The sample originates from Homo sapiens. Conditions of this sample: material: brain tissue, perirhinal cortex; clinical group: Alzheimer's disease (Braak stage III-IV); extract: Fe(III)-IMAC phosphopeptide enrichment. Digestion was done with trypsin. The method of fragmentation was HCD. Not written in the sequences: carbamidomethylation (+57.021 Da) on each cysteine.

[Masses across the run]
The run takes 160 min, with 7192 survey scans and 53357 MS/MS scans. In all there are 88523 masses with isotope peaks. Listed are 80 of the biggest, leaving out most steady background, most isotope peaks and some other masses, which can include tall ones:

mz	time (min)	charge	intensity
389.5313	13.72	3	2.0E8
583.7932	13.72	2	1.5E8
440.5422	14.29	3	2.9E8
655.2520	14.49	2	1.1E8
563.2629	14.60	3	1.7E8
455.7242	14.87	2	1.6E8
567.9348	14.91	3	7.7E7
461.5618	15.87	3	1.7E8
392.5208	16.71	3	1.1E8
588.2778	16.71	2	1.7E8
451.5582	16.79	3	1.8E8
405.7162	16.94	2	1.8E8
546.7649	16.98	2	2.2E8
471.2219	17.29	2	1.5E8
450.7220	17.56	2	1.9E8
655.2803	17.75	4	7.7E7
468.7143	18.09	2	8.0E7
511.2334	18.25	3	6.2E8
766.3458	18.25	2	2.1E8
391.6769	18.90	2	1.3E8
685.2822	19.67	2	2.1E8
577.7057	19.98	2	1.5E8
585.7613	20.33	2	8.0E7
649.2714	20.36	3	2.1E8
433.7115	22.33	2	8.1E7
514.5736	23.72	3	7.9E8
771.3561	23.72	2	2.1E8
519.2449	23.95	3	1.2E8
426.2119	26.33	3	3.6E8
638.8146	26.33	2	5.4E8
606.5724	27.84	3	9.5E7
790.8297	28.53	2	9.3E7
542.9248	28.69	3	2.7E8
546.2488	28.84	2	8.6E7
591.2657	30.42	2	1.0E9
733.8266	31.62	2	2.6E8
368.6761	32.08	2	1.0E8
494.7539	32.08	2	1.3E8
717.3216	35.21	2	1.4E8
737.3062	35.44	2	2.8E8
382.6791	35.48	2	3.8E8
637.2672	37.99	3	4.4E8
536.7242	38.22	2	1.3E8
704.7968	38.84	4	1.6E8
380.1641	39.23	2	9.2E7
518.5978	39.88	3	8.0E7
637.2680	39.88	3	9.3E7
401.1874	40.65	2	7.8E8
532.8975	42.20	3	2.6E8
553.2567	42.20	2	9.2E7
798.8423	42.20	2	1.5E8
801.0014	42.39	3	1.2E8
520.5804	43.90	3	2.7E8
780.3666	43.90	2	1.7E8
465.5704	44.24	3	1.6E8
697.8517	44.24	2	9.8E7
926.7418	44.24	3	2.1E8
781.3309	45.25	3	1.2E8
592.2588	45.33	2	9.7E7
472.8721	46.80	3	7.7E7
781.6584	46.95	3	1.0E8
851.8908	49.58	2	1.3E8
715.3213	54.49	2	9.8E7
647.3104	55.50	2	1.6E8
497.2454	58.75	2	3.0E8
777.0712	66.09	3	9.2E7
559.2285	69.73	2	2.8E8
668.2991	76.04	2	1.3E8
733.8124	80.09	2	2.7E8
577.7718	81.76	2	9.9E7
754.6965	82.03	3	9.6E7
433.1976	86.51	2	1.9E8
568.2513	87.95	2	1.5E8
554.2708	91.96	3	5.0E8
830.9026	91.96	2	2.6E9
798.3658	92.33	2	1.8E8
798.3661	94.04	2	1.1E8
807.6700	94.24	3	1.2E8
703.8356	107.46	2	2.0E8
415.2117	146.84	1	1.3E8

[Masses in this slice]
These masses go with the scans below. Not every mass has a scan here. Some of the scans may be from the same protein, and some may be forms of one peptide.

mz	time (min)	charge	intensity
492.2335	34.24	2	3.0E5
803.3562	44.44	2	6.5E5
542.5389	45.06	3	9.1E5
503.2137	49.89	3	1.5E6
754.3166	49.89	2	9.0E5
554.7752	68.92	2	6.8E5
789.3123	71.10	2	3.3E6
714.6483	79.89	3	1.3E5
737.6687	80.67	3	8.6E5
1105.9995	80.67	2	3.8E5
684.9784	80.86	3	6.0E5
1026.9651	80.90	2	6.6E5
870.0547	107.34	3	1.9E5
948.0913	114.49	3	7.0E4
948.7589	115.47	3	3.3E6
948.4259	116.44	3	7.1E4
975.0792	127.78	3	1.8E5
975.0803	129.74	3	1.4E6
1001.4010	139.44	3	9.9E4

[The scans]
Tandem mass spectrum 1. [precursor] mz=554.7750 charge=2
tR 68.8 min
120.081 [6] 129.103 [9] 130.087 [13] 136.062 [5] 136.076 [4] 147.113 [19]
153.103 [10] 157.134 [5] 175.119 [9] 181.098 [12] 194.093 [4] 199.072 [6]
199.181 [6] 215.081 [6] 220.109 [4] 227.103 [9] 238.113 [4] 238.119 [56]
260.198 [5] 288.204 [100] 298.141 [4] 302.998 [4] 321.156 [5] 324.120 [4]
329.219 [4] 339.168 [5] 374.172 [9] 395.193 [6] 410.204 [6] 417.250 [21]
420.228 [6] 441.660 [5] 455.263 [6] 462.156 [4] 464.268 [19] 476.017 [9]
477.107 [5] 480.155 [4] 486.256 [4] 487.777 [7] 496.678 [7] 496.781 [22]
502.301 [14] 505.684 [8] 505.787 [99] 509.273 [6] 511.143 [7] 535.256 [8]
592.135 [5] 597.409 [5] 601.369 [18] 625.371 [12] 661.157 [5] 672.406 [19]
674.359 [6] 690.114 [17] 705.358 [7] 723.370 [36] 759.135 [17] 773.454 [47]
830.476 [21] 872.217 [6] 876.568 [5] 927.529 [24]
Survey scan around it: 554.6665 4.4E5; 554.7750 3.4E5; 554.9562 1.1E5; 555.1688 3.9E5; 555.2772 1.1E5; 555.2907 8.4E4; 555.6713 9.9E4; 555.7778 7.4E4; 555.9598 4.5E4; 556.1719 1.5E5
Identified fragments: 175.12 [y_1 +R], 288.20 [y_2 +L], 502.30 [y_4 +VD], 601.37 [y_5 +V], 672.41 [y_6 +A], 773.45 [y_7 +T], 830.48 [y_8 +G], 927.53 [y_9 +P], 464.27 [y_9²⁺], 455.26 [y_9-H2O²⁺], 181.10 [b_2-H3PO4], 238.12 [b_3-H3PO4], 339.17 [b_4-H3PO4], 410.20 [b_5-H3PO4], 509.27 [b_6-H3PO4], 723.37 [b_8-H3PO4], 505.79 [parent-H3PO4²⁺]
Interpretation: T(+79.97)PGTAVVDLR - 99%
Source protein: Protein bassoon (BSN, Q9UPA5)

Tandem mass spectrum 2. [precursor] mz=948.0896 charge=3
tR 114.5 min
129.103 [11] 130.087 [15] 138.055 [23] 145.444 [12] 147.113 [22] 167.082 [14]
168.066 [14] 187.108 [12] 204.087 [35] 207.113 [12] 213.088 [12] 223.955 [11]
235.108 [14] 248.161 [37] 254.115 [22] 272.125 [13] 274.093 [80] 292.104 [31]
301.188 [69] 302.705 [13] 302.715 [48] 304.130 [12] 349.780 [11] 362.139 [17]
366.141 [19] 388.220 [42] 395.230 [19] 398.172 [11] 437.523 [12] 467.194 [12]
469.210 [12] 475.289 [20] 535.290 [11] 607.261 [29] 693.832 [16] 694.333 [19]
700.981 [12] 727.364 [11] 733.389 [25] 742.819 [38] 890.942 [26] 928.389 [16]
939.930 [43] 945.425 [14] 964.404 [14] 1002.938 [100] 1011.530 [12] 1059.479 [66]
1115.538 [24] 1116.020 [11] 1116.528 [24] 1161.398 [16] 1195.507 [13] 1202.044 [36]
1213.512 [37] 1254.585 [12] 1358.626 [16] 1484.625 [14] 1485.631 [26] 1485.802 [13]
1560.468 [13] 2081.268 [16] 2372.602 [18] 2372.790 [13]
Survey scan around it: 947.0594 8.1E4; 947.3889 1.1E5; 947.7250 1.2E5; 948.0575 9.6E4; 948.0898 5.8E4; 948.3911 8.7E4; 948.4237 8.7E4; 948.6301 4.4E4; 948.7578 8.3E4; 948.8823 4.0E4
Identified fragments: 147.11 [y_1 +K], 301.19 [y_3 +PG], 388.22 [y_4 +S], 535.29 [y_5 +F], 733.39 [y_7 +PT], 1213.51 [y_11], 607.26 [y_11²⁺], 1484.63 [y_14 +PSS], 742.82 [y_14²⁺], 939.93 [y_18²⁺], 235.11 [b_2 +AY], 964.40 [b_9], 1358.63 [b_13], 129.10 [y_1-H2O], 130.09 [y_1-NH3], 187.11 [y_2-NH3], 1115.54 [y_11-H3PO4], 1195.51 [y_11-H2O], 693.83 [y_14-H3PO4²⁺], 890.94 [y_18-H3PO4²⁺], 304.13 [b_3-H2O], 467.19 [b_4-H2O], 207.11 [a_2], 254.12 [int SSP-H2O], 272.13 [int SSP], 395.23 [int SPPL], 398.17 [int SYF], 469.21 [int SYFA], 694.33 [y_14-H3PO4²⁺ isotope]
Interpretation: AYSYFASSSPPLSPSSPSES(+79.97)PTFSPGK - 85%
Source protein: Protein bassoon (BSN, Q9UPA5)

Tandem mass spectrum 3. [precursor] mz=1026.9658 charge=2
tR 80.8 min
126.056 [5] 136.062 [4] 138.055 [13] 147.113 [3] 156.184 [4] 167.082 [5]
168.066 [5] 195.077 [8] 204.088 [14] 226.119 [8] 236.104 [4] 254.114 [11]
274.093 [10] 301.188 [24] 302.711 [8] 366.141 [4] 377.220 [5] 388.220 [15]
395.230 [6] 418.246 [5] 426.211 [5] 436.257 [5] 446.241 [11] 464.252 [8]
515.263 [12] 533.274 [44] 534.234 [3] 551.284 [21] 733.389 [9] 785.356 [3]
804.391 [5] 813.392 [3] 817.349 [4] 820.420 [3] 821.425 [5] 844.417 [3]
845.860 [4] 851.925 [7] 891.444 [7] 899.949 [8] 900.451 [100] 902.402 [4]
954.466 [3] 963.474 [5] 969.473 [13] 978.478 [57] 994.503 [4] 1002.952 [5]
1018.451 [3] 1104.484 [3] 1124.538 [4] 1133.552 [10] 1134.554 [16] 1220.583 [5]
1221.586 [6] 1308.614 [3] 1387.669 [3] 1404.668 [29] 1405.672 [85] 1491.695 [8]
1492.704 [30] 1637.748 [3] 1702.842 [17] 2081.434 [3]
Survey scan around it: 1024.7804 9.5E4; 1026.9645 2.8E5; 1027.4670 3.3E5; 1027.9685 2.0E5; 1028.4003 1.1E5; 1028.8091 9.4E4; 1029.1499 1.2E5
Against scan 2, the neutral mass is about 789.33 Da lighter. Recurring here: that scan's y_1, y_3, y_4 and y_7.
Identified fragments: 147.11 [y_1 +K], 301.19 [y_3 +PG], 388.22 [y_4 +S], 733.39 [y_7 +PTF], 820.42 [y_8 +S], 1133.55 [y_11 +PSE], 1220.58 [y_12 +S], 1404.67 [y_14 +PS], 1491.70 [y_15 +S], 899.95 [y_18²⁺ +PPL], 891.44 [y_18-NH3²⁺], 254.11 [b_3-H3PO4], 464.25 [b_5-H3PO4], 551.28 [b_6-H3PO4], 1018.45 [parent-NH3²⁺], 395.23 [int SPPL], 1221.59 [y_12 isotope]
Interpretation: S(+79.97)SPPLSPSSPSESPTFSPGK - 85% or SS(+79.97)PPLSPSSPSESPTFSPGK - 15%
Source protein: Protein bassoon (BSN, Q9UPA5)

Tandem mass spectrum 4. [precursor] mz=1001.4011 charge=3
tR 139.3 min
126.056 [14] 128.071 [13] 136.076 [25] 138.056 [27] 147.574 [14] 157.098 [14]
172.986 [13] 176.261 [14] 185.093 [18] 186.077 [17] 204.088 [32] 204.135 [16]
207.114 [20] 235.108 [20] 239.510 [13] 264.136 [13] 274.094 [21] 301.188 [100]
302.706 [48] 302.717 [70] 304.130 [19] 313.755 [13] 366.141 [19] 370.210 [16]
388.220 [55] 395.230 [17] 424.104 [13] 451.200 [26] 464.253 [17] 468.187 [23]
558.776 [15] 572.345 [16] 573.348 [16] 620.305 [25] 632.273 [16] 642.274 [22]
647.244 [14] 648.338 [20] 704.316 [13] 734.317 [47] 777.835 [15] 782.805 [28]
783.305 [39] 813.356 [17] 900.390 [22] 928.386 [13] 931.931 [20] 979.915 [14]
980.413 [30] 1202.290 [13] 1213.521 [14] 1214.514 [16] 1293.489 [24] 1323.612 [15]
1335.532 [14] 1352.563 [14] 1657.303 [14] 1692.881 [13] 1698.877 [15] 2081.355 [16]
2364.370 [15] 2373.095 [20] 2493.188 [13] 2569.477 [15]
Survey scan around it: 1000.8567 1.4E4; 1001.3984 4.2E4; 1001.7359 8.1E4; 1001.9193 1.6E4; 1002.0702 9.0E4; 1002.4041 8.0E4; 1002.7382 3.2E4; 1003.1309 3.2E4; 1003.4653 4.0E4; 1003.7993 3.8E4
Identified fragments: 204.14 [y_2 +GK], 301.19 [y_3 +P], 468.19 [y_4 +S(+79.97)], 813.36 [y_7 +PTF], 900.39 [y_8 +S], 1293.49 [y_11 +PS(+79.97)E], 647.24 [y_11²⁺], 782.81 [y_14²⁺ +PSS], 979.92 [y_18²⁺], 235.11 [b_2 +AY], 632.27 [b_5 +SYF], 370.21 [y_4-H3PO4], 304.13 [b_3-H2O], 207.11 [a_2], 395.23 [int SPPL], 136.08 [Imm-Y], 783.31 [y_14²⁺ isotope], 980.41 [y_18²⁺ isotope]
Interpretation: AYSYFAS(+79.97)SSPPLSPSSPS(+79.97)ESPTFS(+79.97)PGK - 55% or AYSYFASSS(+79.97)PPLSPSSPS(+79.97)ESPT(+79.97)FSPGK - 15% or AYSYFAS(+79.97)SSPPLSPSSPS(+79.97)ESPT(+79.97)FSPGK - 5%
Source protein: Protein bassoon (BSN, Q9UPA5), if the peptide is right

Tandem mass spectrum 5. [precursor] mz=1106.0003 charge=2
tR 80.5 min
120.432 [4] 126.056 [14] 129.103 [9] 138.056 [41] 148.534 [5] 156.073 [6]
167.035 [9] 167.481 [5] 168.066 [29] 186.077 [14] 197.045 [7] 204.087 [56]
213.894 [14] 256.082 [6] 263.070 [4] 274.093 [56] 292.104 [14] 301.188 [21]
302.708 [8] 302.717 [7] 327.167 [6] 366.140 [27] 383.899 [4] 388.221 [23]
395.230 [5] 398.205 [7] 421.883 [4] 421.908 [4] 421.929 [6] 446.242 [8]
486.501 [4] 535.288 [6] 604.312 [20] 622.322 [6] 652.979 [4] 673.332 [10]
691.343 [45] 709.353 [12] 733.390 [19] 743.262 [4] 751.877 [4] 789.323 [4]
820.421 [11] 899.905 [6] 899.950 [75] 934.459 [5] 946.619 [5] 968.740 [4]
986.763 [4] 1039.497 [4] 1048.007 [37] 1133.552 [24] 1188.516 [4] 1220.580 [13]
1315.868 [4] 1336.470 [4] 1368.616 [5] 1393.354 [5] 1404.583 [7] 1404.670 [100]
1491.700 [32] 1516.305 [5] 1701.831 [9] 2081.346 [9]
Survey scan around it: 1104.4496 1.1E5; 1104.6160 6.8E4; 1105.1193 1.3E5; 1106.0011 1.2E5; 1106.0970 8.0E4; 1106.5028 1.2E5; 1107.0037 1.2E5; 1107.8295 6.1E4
Compared with scan 3, the neutral mass is about 158.07 Da heavier. Recurring here: that scan's y_4, y_7, y_8, y_11, y_12, y_14, y_15 and y_18²⁺.
Identified fragments: 301.19 [y_3 +PGK], 388.22 [y_4 +S], 535.29 [y_5 +F], 733.39 [y_7 +PT], 820.42 [y_8 +S], 1133.55 [y_11 +PSE], 1220.58 [y_12 +S], 1404.67 [y_14 +PS], 1491.70 [y_15 +S], 1701.83 [y_17 +PL], 899.95 [y_18²⁺ +P], 129.10 [y_1-H2O], 934.46 [y_19-H3PO4²⁺], 622.32 [b_7-H3PO4], 709.35 [b_8-H3PO4], 789.32 [b_8-H2O], 395.23 [int PPLS]
Interpretation: ASSS(+79.97)PPLSPSSPSESPTFSPGK - 95%
Source protein: Protein bassoon (BSN, Q9UPA5)

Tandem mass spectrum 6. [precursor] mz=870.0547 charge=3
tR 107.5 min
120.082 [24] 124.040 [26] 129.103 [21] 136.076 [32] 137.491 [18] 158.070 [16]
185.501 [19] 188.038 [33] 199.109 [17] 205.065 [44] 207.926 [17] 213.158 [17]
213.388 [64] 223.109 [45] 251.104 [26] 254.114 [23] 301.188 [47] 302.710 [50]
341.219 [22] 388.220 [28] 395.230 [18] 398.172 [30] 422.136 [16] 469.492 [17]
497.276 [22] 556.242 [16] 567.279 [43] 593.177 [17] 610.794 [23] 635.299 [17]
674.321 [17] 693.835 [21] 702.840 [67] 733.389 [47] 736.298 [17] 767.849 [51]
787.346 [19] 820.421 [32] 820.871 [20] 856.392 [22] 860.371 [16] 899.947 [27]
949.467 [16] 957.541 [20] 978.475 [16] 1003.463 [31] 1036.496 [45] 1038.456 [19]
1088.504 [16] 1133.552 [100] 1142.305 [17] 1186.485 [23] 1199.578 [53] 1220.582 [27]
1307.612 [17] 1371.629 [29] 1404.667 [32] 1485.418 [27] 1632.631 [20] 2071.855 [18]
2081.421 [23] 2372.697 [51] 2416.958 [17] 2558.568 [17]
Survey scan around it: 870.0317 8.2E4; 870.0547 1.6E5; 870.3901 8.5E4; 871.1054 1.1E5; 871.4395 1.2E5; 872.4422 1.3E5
Against scan 2, the neutral mass is about 234.10 Da lighter. The peaks in common include scan 2's y_3, y_4 and y_7.
Identified fragments: 301.19 [y_3 +PGK], 388.22 [y_4 +S], 733.39 [y_7 +PTF], 820.42 [y_8 +S], 949.47 [y_9 +E], 1036.50 [y_10 +S], 1133.55 [y_11 +P], 567.28 [y_11²⁺], 1220.58 [y_12 +S], 610.79 [y_12²⁺], 1307.61 [y_13 +S], 1404.67 [y_14 +P], 702.84 [y_14²⁺], 899.95 [y_18²⁺], 251.10 [b_2 +SY], 398.17 [b_3 +F], 556.24 [b_5 +AS], 129.10 [y_1-H2O], 693.84 [y_14-H2O²⁺], 1186.49 [b_11-H2O], 223.11 [a_2], 199.11 [int PT], 395.23 [int PPLS], 120.08 [Imm-F], 136.08 [Imm-Y]
Interpretation: SYFASSS(+79.97)PPLSPSSPSESPTFSPGK - 80% or SYFASS(+79.97)SPPLSPSSPSESPTFSPGK - 15%
Source protein: Protein bassoon (BSN, Q9UPA5)

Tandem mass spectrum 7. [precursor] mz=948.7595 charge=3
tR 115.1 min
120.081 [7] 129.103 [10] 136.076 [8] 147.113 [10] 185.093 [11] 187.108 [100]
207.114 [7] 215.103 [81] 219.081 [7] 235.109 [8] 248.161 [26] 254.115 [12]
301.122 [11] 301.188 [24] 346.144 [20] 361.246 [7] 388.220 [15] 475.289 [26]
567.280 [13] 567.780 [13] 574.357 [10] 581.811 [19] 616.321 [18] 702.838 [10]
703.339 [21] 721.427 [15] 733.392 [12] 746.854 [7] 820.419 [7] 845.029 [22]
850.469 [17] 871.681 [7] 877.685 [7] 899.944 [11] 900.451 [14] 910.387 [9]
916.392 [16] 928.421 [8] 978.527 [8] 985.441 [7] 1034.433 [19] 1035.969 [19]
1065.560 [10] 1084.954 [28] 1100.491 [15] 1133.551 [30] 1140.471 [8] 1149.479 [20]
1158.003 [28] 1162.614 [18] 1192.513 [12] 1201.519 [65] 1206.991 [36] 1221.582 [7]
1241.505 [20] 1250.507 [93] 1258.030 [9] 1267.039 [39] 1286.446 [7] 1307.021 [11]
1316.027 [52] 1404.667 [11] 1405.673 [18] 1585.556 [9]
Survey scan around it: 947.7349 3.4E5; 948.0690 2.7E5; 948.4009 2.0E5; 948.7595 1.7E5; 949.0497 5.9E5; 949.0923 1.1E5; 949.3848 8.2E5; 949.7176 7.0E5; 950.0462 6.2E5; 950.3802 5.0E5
Identified fragments: 147.11 [y_1 +K], 301.19 [y_3 +PG], 388.22 [y_4 +S], 733.39 [y_7 +PTF], 820.42 [y_8 +S], 1133.55 [y_11 +PSE], 567.28 [y_11²⁺], 1404.67 [y_14 +PSS], 702.84 [y_14²⁺], 899.94 [y_18²⁺], 235.11 [b_2 +AY], 129.10 [y_1-H2O], 187.11 [y_2-NH3], 207.11 [a_2], 120.08 [Imm-F], 136.08 [Imm-Y], 567.78 [y_11²⁺ isotope], 703.34 [y_14²⁺ isotope], 900.45 [y_18²⁺ isotope], 1405.67 [y_14 isotope]
Interpretation: AYSY(+79.97)FASSSPPLSPSSPSESPTFSPGK via the M+2 peak - 30% or AYS(+79.97)YFASSSPPLSPSSPSESPTFSPGK via the M+2 peak - 20% or AYSYFASSS(+79.97)PPLSPSSPSESPTFSPGK via the M+2 peak - 20% or AYSYFAS(+79.97)SSPPLSPSSPSESPTFSPGK via the M+2 peak - 10%
Source protein: Protein bassoon (BSN, Q9UPA5), if the peptide is right

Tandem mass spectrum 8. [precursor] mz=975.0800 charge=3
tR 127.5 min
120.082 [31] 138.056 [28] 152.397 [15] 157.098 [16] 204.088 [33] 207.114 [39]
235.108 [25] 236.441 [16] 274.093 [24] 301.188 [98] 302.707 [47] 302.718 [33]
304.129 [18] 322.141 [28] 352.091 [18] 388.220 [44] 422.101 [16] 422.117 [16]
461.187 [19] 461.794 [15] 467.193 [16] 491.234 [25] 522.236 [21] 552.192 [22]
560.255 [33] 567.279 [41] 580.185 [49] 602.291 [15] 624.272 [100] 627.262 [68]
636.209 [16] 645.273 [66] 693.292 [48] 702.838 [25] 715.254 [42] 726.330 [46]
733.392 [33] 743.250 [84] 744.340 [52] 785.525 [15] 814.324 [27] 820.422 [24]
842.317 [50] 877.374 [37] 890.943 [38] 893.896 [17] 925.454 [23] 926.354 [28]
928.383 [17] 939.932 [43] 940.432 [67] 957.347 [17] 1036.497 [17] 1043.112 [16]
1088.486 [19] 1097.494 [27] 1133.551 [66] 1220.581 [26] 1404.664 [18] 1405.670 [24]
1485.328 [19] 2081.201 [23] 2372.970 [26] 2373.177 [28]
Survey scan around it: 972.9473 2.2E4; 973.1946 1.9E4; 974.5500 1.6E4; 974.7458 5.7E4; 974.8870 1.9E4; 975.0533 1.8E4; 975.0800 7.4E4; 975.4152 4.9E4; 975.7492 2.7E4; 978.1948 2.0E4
Identified fragments: 301.19 [y_3 +PGK], 388.22 [y_4 +S], 733.39 [y_7 +PTF], 820.42 [y_8 +S], 1036.50 [y_10 +SE], 1133.55 [y_11 +P], 567.28 [y_11²⁺], 1220.58 [y_12 +S], 1404.66 [y_14 +PS], 702.84 [y_14²⁺], 939.93 [y_18²⁺], 235.11 [b_2 +AY], 322.14 [b_3 +S], 877.37 [b_8], 890.94 [y_18-H3PO4²⁺], 304.13 [b_3-H2O], 467.19 [b_4-H2O], 207.11 [a_2], 352.09 [int SS(+79.97)P], 120.08 [Imm-F], 940.43 [y_18²⁺ isotope], 1405.67 [y_14 isotope]
Interpretation: AYSYFASSS(+79.97)PPLS(+79.97)PSSPSESPTFSPGK via the M+1 peak - 50% or AYSYFAS(+79.97)SSPPLS(+79.97)PSSPSESPTFSPGK via the M+1 peak - 30% or AYSYFASS(+79.97)SPPLS(+79.97)PSSPSESPTFSPGK via the M+1 peak - 5%
Source protein: Protein bassoon (BSN, Q9UPA5)

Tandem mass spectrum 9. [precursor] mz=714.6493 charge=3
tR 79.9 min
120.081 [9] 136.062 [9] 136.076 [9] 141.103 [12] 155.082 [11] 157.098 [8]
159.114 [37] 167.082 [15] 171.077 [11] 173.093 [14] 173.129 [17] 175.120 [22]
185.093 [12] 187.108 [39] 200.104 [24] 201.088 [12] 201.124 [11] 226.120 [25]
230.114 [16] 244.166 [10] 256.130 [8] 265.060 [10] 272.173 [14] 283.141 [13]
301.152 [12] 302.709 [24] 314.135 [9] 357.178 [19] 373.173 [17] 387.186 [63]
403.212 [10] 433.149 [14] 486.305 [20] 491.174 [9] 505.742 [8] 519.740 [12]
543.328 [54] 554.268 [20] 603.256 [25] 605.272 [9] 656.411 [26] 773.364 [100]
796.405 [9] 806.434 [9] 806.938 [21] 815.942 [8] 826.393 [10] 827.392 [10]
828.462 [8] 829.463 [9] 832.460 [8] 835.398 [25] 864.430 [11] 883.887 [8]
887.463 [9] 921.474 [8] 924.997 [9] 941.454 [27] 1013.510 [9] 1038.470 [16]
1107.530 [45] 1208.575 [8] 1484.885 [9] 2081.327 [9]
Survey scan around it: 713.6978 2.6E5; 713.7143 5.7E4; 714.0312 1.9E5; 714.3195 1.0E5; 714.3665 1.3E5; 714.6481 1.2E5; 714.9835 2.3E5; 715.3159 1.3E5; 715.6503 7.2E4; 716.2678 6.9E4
Identified fragments: 175.12 [y_1 +R], 272.17 [y_2 +P], 403.21 [y_3 +M], 605.27 [y_5 +SD], 773.36 [y_7 +PA], 387.19 [y_7²⁺], 941.45 [y_9 +PA], 603.26 [y_11²⁺ +PS(+79.97)], 173.09 [b_2 +AT], 373.17 [b_4 +AE], 826.39 [y_8-H2O], 505.74 [y_10-H3PO4²⁺], 1107.53 [y_11-H3PO4], 554.27 [y_11-H3PO4²⁺], 1208.58 [y_12-H3PO4], 155.08 [b_2-H2O], 226.12 [b_3-H2O], 256.13 [int PAS], 433.15 [int PS(+79.97)PA], 120.08 [Imm-F]
Interpretation: ATAEFSTQTPS(+79.97)PAPASDMPR - 99%
Source protein: Protein bassoon (BSN, Q9UPA5)

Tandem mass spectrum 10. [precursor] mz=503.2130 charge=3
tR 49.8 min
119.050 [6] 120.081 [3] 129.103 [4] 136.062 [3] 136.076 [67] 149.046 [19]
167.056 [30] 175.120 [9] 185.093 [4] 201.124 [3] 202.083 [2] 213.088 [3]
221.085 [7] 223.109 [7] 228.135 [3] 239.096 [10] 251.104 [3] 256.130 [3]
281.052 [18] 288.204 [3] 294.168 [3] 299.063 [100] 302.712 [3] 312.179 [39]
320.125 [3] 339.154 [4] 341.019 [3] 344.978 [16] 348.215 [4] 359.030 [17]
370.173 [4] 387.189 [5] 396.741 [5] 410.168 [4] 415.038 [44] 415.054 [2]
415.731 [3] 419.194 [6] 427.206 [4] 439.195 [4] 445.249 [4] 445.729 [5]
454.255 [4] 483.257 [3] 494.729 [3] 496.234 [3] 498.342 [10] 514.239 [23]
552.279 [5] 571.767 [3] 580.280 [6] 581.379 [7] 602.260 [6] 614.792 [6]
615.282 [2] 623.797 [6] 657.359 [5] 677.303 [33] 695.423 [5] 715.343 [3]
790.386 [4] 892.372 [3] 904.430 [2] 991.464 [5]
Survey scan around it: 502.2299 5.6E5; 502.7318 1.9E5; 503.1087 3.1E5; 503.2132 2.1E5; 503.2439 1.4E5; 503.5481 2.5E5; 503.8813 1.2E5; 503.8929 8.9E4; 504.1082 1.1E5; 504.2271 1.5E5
Identified fragments: 175.12 [y_1 +R], 312.18 [y_2 +H], 427.21 [y_3 +D], 514.24 [y_4 +S], 677.30 [y_5 +Y], 339.15 [y_5²⁺], 790.39 [y_6 +I], 904.43 [y_7 +N], 991.46 [y_8 +S], 496.23 [y_8²⁺], 251.10 [b_2 +YS], 294.17 [y_2-H2O], 580.28 [y_10-H3PO4²⁺], 623.80 [y_11-H3PO4²⁺], 320.13 [b_3-H3PO4], 419.19 [b_4-H3PO4], 223.11 [a_2], 136.08 [Imm-Y]
Interpretation: YSS(+79.97)VSNIYSDHR - 98%
Source protein: Protein bassoon (BSN, Q9UPA5)

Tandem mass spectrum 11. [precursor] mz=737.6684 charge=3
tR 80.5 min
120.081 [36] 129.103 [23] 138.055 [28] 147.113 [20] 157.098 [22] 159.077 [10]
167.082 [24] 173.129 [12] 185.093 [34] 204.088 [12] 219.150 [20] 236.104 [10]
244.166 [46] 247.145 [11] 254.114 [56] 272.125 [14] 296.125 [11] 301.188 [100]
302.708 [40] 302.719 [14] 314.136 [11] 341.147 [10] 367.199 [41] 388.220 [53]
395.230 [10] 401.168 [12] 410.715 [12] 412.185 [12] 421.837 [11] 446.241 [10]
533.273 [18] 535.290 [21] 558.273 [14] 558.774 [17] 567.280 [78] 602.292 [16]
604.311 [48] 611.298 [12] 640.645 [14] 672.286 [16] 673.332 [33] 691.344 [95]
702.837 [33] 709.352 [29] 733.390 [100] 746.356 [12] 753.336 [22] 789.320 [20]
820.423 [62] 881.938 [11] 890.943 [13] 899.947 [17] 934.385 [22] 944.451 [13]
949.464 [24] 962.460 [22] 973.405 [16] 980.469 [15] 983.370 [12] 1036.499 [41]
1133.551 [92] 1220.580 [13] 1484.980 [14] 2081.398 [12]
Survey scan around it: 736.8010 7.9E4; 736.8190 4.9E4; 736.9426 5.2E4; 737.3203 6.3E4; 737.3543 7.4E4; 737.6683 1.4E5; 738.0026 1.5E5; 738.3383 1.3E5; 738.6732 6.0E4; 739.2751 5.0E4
Same neutral mass as scan 5, at another charge and at about the same time. Shared peaks include scan 5's y_3, y_4, y_5, y_7, y_8, y_11, y_12 and y_18²⁺.
Identified fragments: 147.11 [y_1 +K], 301.19 [y_3 +PG], 388.22 [y_4 +S], 535.29 [y_5 +F], 733.39 [y_7 +PT], 367.20 [y_7²⁺], 820.42 [y_8 +S], 410.72 [y_8²⁺], 949.46 [y_9 +E], 1036.50 [y_10 +S], 1133.55 [y_11 +P], 567.28 [y_11²⁺], 1220.58 [y_12 +S], 702.84 [y_14²⁺ +PS], 746.36 [y_15²⁺ +S], 899.95 [y_18²⁺ +PPL], 159.08 [b_2 +AS], 129.10 [y_1-H2O], 558.27 [y_11-H2O²⁺], 890.94 [y_18-H2O²⁺], 412.19 [b_5-H3PO4], 709.35 [b_8-H3PO4], 789.32 [b_8-H2O], 973.41 [b_10-H2O], 980.47 [b_11-H3PO4], 157.10 [int SP-CO], 167.08 [int SP-H2O], 185.09 [int SP], 254.11 [int SPS-H2O], 272.13 [int SPS], 296.13 [int PSE-H2O], 314.14 [int PSE], 395.23 [int PPLS], 401.17 [int SPSE], 120.08 [Imm-F], 558.77 [y_11-H2O²⁺ isotope]
Interpretation: ASSS(+79.97)PPLSPSSPSESPTFSPGK - 80% or ASS(+79.97)SPPLSPSSPSESPTFSPGK - 15%
Source protein: Protein bassoon (BSN, Q9UPA5)

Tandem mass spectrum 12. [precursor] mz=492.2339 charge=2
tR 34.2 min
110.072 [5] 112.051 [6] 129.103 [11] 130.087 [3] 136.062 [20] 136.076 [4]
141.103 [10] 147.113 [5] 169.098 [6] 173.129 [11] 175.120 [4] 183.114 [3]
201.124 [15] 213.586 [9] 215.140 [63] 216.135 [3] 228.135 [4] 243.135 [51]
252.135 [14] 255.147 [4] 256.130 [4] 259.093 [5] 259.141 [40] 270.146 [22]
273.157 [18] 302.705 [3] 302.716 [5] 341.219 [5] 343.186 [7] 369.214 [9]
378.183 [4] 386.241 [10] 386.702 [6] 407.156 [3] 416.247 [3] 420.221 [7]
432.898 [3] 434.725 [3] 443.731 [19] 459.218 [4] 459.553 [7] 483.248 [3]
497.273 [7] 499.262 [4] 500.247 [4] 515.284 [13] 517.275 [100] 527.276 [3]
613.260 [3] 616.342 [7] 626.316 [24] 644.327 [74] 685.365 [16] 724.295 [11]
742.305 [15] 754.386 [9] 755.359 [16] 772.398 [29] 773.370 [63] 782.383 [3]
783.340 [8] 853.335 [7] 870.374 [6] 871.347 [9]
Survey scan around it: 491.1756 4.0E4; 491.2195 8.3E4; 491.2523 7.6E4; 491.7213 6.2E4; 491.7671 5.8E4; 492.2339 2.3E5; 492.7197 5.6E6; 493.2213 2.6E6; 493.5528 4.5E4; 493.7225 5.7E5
Identified fragments: 175.12 [y_1 +R], 420.22 [y_4 +GTS], 517.28 [y_5 +P], 259.14 [y_5²⁺], 616.34 [y_6 +V], 783.34 [y_7 +S(+79.97)], 870.37 [y_8 +S], 201.12 [b_2 +IS], 499.26 [y_5-H2O], 500.25 [y_5-NH3], 685.37 [y_7-H3PO4], 343.19 [y_7-H3PO4²⁺], 772.40 [y_8-H3PO4], 386.70 [y_8-H3PO4²⁺], 183.11 [b_2-H2O], 270.15 [b_3-H3PO4], 369.21 [b_4-H3PO4], 173.13 [a_2], 256.13 [int PGT]
Interpretation: ISS(+79.97)VPGTSR - 99%
Source protein: Protein bassoon (BSN, Q9UPA5)

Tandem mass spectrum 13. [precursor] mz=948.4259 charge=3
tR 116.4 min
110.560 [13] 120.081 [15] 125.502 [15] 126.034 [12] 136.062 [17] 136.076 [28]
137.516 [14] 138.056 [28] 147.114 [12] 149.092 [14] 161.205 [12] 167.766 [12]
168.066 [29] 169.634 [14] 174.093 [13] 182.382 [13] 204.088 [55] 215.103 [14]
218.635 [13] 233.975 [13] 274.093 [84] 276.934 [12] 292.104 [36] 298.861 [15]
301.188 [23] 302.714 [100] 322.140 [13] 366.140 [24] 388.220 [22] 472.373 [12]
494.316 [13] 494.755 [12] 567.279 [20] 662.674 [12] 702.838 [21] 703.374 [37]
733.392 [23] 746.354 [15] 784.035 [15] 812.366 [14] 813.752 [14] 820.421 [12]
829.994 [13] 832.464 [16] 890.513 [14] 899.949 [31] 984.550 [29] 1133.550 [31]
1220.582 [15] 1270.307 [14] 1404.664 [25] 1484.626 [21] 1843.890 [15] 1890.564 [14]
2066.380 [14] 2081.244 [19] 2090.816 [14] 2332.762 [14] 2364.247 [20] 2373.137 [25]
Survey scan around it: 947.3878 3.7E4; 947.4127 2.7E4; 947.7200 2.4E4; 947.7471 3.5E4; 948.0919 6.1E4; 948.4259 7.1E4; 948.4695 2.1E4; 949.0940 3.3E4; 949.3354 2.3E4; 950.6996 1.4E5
Identified fragments: 147.11 [y_1 +K], 301.19 [y_3 +PG], 388.22 [y_4 +S], 733.39 [y_7 +PTF], 820.42 [y_8 +S], 1133.55 [y_11 +PSE], 567.28 [y_11²⁺], 1220.58 [y_12 +S], 1404.66 [y_14 +PS], 702.84 [y_14²⁺], 746.35 [y_15²⁺ +S], 899.95 [y_18²⁺ +PPL], 322.14 [b_3 +AYS], 120.08 [Imm-F], 136.08 [Imm-Y]
Interpretation: AYSYFASSS(+79.97)PPLSPSSPSESPTFSPGK via the M+1 peak - 35% or AYSYFAS(+79.97)SSPPLSPSSPSESPTFSPGK via the M+1 peak - 20% or AYSY(+79.97)FASSSPPLSPSSPSESPTFSPGK via the M+1 peak - 15% or AYSYFASS(+79.97)SPPLSPSSPSESPTFSPGK via the M+1 peak - 10%
Source protein: Protein bassoon (BSN, Q9UPA5)

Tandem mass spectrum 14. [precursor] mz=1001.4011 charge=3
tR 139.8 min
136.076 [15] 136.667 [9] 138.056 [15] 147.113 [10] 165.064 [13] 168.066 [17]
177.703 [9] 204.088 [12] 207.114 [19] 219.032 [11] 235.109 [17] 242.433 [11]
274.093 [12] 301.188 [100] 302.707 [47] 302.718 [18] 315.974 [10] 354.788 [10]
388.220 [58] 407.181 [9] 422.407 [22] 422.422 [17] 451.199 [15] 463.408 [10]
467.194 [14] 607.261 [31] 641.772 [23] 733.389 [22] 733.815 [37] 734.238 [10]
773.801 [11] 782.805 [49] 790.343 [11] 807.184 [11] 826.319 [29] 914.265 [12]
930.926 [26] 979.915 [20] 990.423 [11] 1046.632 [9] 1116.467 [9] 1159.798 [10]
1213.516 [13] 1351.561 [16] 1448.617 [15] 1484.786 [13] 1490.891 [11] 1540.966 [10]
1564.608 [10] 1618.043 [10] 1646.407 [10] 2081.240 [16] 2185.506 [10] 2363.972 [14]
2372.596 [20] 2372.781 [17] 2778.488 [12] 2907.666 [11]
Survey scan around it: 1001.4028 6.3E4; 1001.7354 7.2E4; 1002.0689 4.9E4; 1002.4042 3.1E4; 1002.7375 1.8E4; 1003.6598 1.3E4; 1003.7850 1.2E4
Against scan 2, this peptide measures about 159.93 Da heavier. The peaks in common include that scan's b_2, y_1, y_3, y_4, y_7, y_11 and y_11²⁺.
Identified fragments: 147.11 [y_1 +K], 301.19 [y_3 +PG], 388.22 [y_4 +S], 733.39 [y_7 +PTF], 1116.47 [y_10 +S(+79.97)ES], 1213.52 [y_11 +P], 607.26 [y_11²⁺], 1564.61 [y_14 +PSS(+79.97)], 782.81 [y_14²⁺], 826.32 [y_15²⁺ +S], 979.92 [y_18²⁺ +PPL], 235.11 [b_2 +AY], 790.34 [b_7], 1351.56 [b_12], 641.77 [y_12-H3PO4²⁺], 733.82 [y_14-H3PO4²⁺], 773.80 [y_14-H2O²⁺], 930.93 [y_18-H3PO4²⁺], 467.19 [b_4-H2O], 207.11 [a_2], 136.08 [Imm-Y]
Interpretation: AYSYFASS(+79.97)SPPLSPSS(+79.97)PS(+79.97)ESPTFSPGK - 60% or AYSYFASS(+79.97)SPPLSPS(+79.97)SPSES(+79.97)PTFSPGK - 15% or AYSYFASSS(+79.97)PPLSPS(+79.97)SPS(+79.97)ESPTFSPGK - 10%
Source protein: Protein bassoon (BSN, Q9UPA5)

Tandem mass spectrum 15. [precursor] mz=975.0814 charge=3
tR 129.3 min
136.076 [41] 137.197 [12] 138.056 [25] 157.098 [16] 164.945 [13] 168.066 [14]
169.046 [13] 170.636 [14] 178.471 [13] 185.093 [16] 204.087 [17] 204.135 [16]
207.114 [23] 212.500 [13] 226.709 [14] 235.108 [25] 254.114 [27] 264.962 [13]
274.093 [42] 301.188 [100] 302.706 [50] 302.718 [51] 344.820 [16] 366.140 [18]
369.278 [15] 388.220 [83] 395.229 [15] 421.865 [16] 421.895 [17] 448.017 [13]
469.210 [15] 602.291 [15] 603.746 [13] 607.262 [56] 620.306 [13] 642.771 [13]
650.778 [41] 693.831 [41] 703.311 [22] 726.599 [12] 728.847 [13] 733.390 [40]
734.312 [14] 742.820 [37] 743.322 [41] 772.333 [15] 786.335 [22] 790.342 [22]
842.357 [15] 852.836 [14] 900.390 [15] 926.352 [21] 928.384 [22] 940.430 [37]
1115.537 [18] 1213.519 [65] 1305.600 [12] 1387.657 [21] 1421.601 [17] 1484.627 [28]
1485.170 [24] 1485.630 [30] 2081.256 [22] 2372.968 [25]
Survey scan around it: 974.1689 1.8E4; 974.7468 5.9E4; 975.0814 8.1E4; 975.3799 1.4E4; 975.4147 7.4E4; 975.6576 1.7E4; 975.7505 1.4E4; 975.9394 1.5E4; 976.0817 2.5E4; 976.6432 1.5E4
Identified fragments: 204.14 [y_2 +GK], 301.19 [y_3 +P], 388.22 [y_4 +S], 733.39 [y_7 +PTF], 900.39 [y_8 +S(+79.97)], 1213.52 [y_11 +PSE], 607.26 [y_11²⁺], 650.78 [y_12²⁺ +S], 1484.63 [y_14 +PS], 742.82 [y_14²⁺], 786.34 [y_15²⁺ +S], 235.11 [b_2 +AY], 703.31 [b_6], 790.34 [b_7 +S], 1115.54 [y_11-H3PO4], 693.83 [y_14-H3PO4²⁺], 734.31 [y_14-NH3²⁺], 772.33 [b_7-H2O], 207.11 [a_2], 157.10 [int SP-CO], 185.09 [int SP], 395.23 [int PPLS], 469.21 [int SYFA], 136.08 [Imm-Y], 743.32 [y_14²⁺ isotope], 1485.63 [y_14 isotope]
Interpretation: AYSYFASSS(+79.97)PPLSPSSPSES(+79.97)PTFSPGK via the M+1 peak - 70% or AYSYFASS(+79.97)SPPLSPSSPSES(+79.97)PTFSPGK via the M+1 peak - 10% or AYSYFASSSPPLS(+79.97)PSSPSES(+79.97)PTFSPGK via the M+1 peak - 5%
Source protein: Protein bassoon (BSN, Q9UPA5)

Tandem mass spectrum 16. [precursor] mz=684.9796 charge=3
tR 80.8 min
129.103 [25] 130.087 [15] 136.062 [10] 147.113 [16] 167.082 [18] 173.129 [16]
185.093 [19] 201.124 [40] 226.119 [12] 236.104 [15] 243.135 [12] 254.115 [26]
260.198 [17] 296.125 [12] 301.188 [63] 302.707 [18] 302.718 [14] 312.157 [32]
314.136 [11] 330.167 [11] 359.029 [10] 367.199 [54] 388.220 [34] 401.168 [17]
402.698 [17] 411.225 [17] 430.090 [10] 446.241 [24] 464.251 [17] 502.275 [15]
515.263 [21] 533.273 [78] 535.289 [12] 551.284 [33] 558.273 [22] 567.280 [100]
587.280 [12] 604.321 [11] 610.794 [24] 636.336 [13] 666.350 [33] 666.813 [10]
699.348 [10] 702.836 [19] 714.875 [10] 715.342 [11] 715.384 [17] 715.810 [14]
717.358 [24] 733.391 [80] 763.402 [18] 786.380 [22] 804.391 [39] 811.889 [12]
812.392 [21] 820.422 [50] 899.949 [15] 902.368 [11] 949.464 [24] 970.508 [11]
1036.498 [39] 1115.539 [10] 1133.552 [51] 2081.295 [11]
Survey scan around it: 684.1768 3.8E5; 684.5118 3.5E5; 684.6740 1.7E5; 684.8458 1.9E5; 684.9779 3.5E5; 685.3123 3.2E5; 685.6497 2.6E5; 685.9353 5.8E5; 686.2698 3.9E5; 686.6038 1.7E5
The same neutral mass as scan 3, in a different charge state and at about the same time. A modification may sit on another residue here, which would move the fragments between the two sites. The peaks in common include that scan's y_1, y_3, y_4, y_7, y_8, y_11 and y_18²⁺.
Identified fragments: 147.11 [y_1 +K], 301.19 [y_3 +PG], 388.22 [y_4 +S], 535.29 [y_5 +F], 636.34 [y_6 +T], 733.39 [y_7 +P], 367.20 [y_7²⁺], 820.42 [y_8 +S], 949.46 [y_9 +E], 1036.50 [y_10 +S], 1133.55 [y_11 +P], 567.28 [y_11²⁺], 610.79 [y_12²⁺ +S], 702.84 [y_14²⁺ +PS], 899.95 [y_18²⁺], 129.10 [y_1-H2O], 130.09 [y_1-NH3], 715.38 [y_7-H2O], 1115.54 [y_11-H2O], 558.27 [y_11-H2O²⁺], 254.12 [b_3-H3PO4], 464.25 [b_5-H3PO4], 551.28 [b_6-H3PO4], 902.37 [b_9-H2O], 167.08 [int SP-H2O], 173.13 [int LS-CO], 185.09 [int SP], 201.12 [int LS], 296.13 [int PSE-H2O], 314.14 [int PSE], 401.17 [int SPSE]
Interpretation: SS(+79.97)PPLSPSSPSESPTFSPGK - 75% or SSPPLS(+79.97)PSSPSESPTFSPGK - 15% or S(+79.97)SPPLSPSSPSESPTFSPGK - 10%
Source protein: Protein bassoon (BSN, Q9UPA5)

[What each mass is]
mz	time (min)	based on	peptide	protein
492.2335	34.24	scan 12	ISS(+79.97)VPGTSR	BSN
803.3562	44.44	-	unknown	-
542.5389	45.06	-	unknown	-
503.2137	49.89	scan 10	YSS(+79.97)VSNIYSDHR	BSN
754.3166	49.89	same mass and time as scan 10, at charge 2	YSS(+79.97)VSNIYSDHR	BSN
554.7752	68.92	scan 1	T(+79.97)PGTAVVDLR	BSN
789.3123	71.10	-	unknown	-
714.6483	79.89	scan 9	ATAEFSTQTPS(+79.97)PAPASDMPR	BSN
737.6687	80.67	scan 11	ASSS(+79.97)PPLSPSSPSESPTFSPGK (site uncertain)	BSN
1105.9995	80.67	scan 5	ASSS(+79.97)PPLSPSSPSESPTFSPGK	BSN
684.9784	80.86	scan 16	SS(+79.97)PPLSPSSPSESPTFSPGK (site uncertain)	BSN
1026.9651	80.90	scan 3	S(+79.97)SPPLSPSSPSESPTFSPGK (site uncertain)	BSN
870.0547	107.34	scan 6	SYFASSS(+79.97)PPLSPSSPSESPTFSPGK (site uncertain)	BSN
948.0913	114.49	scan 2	AYSYFASSSPPLSPSSPSES(+79.97)PTFSPGK	BSN
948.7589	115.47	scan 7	AYSY(+79.97)FASSSPPLSPSSPSESPTFSPGK via the M+2 peak (only a guess)	BSN, if the peptide is right
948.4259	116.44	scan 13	AYSYFASSS(+79.97)PPLSPSSPSESPTFSPGK via the M+1 peak (site uncertain)	BSN
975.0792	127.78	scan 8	AYSYFASSS(+79.97)PPLS(+79.97)PSSPSESPTFSPGK via the M+1 peak (site uncertain)	BSN
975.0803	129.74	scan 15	AYSYFASSS(+79.97)PPLSPSSPSES(+79.97)PTFSPGK via the M+1 peak (site uncertain)	BSN
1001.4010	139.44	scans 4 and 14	AYSYFASS(+79.97)SPPLSPSS(+79.97)PS(+79.97)ESPTFSPGK (site uncertain)	BSN

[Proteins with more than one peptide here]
- Scans 1, 2, 3, 5, 6, 8, 9, 10, 11, 12, 13, 14, 15 and 16: 8 peptides of Protein bassoon (BSN, Q9UPA5). These scans cover residues 1469-1495, 1500-1519, 1645-1653, 1660-1669 and 2061-2072 of its 3926 residues. Scans 4 and 7 may belong here too.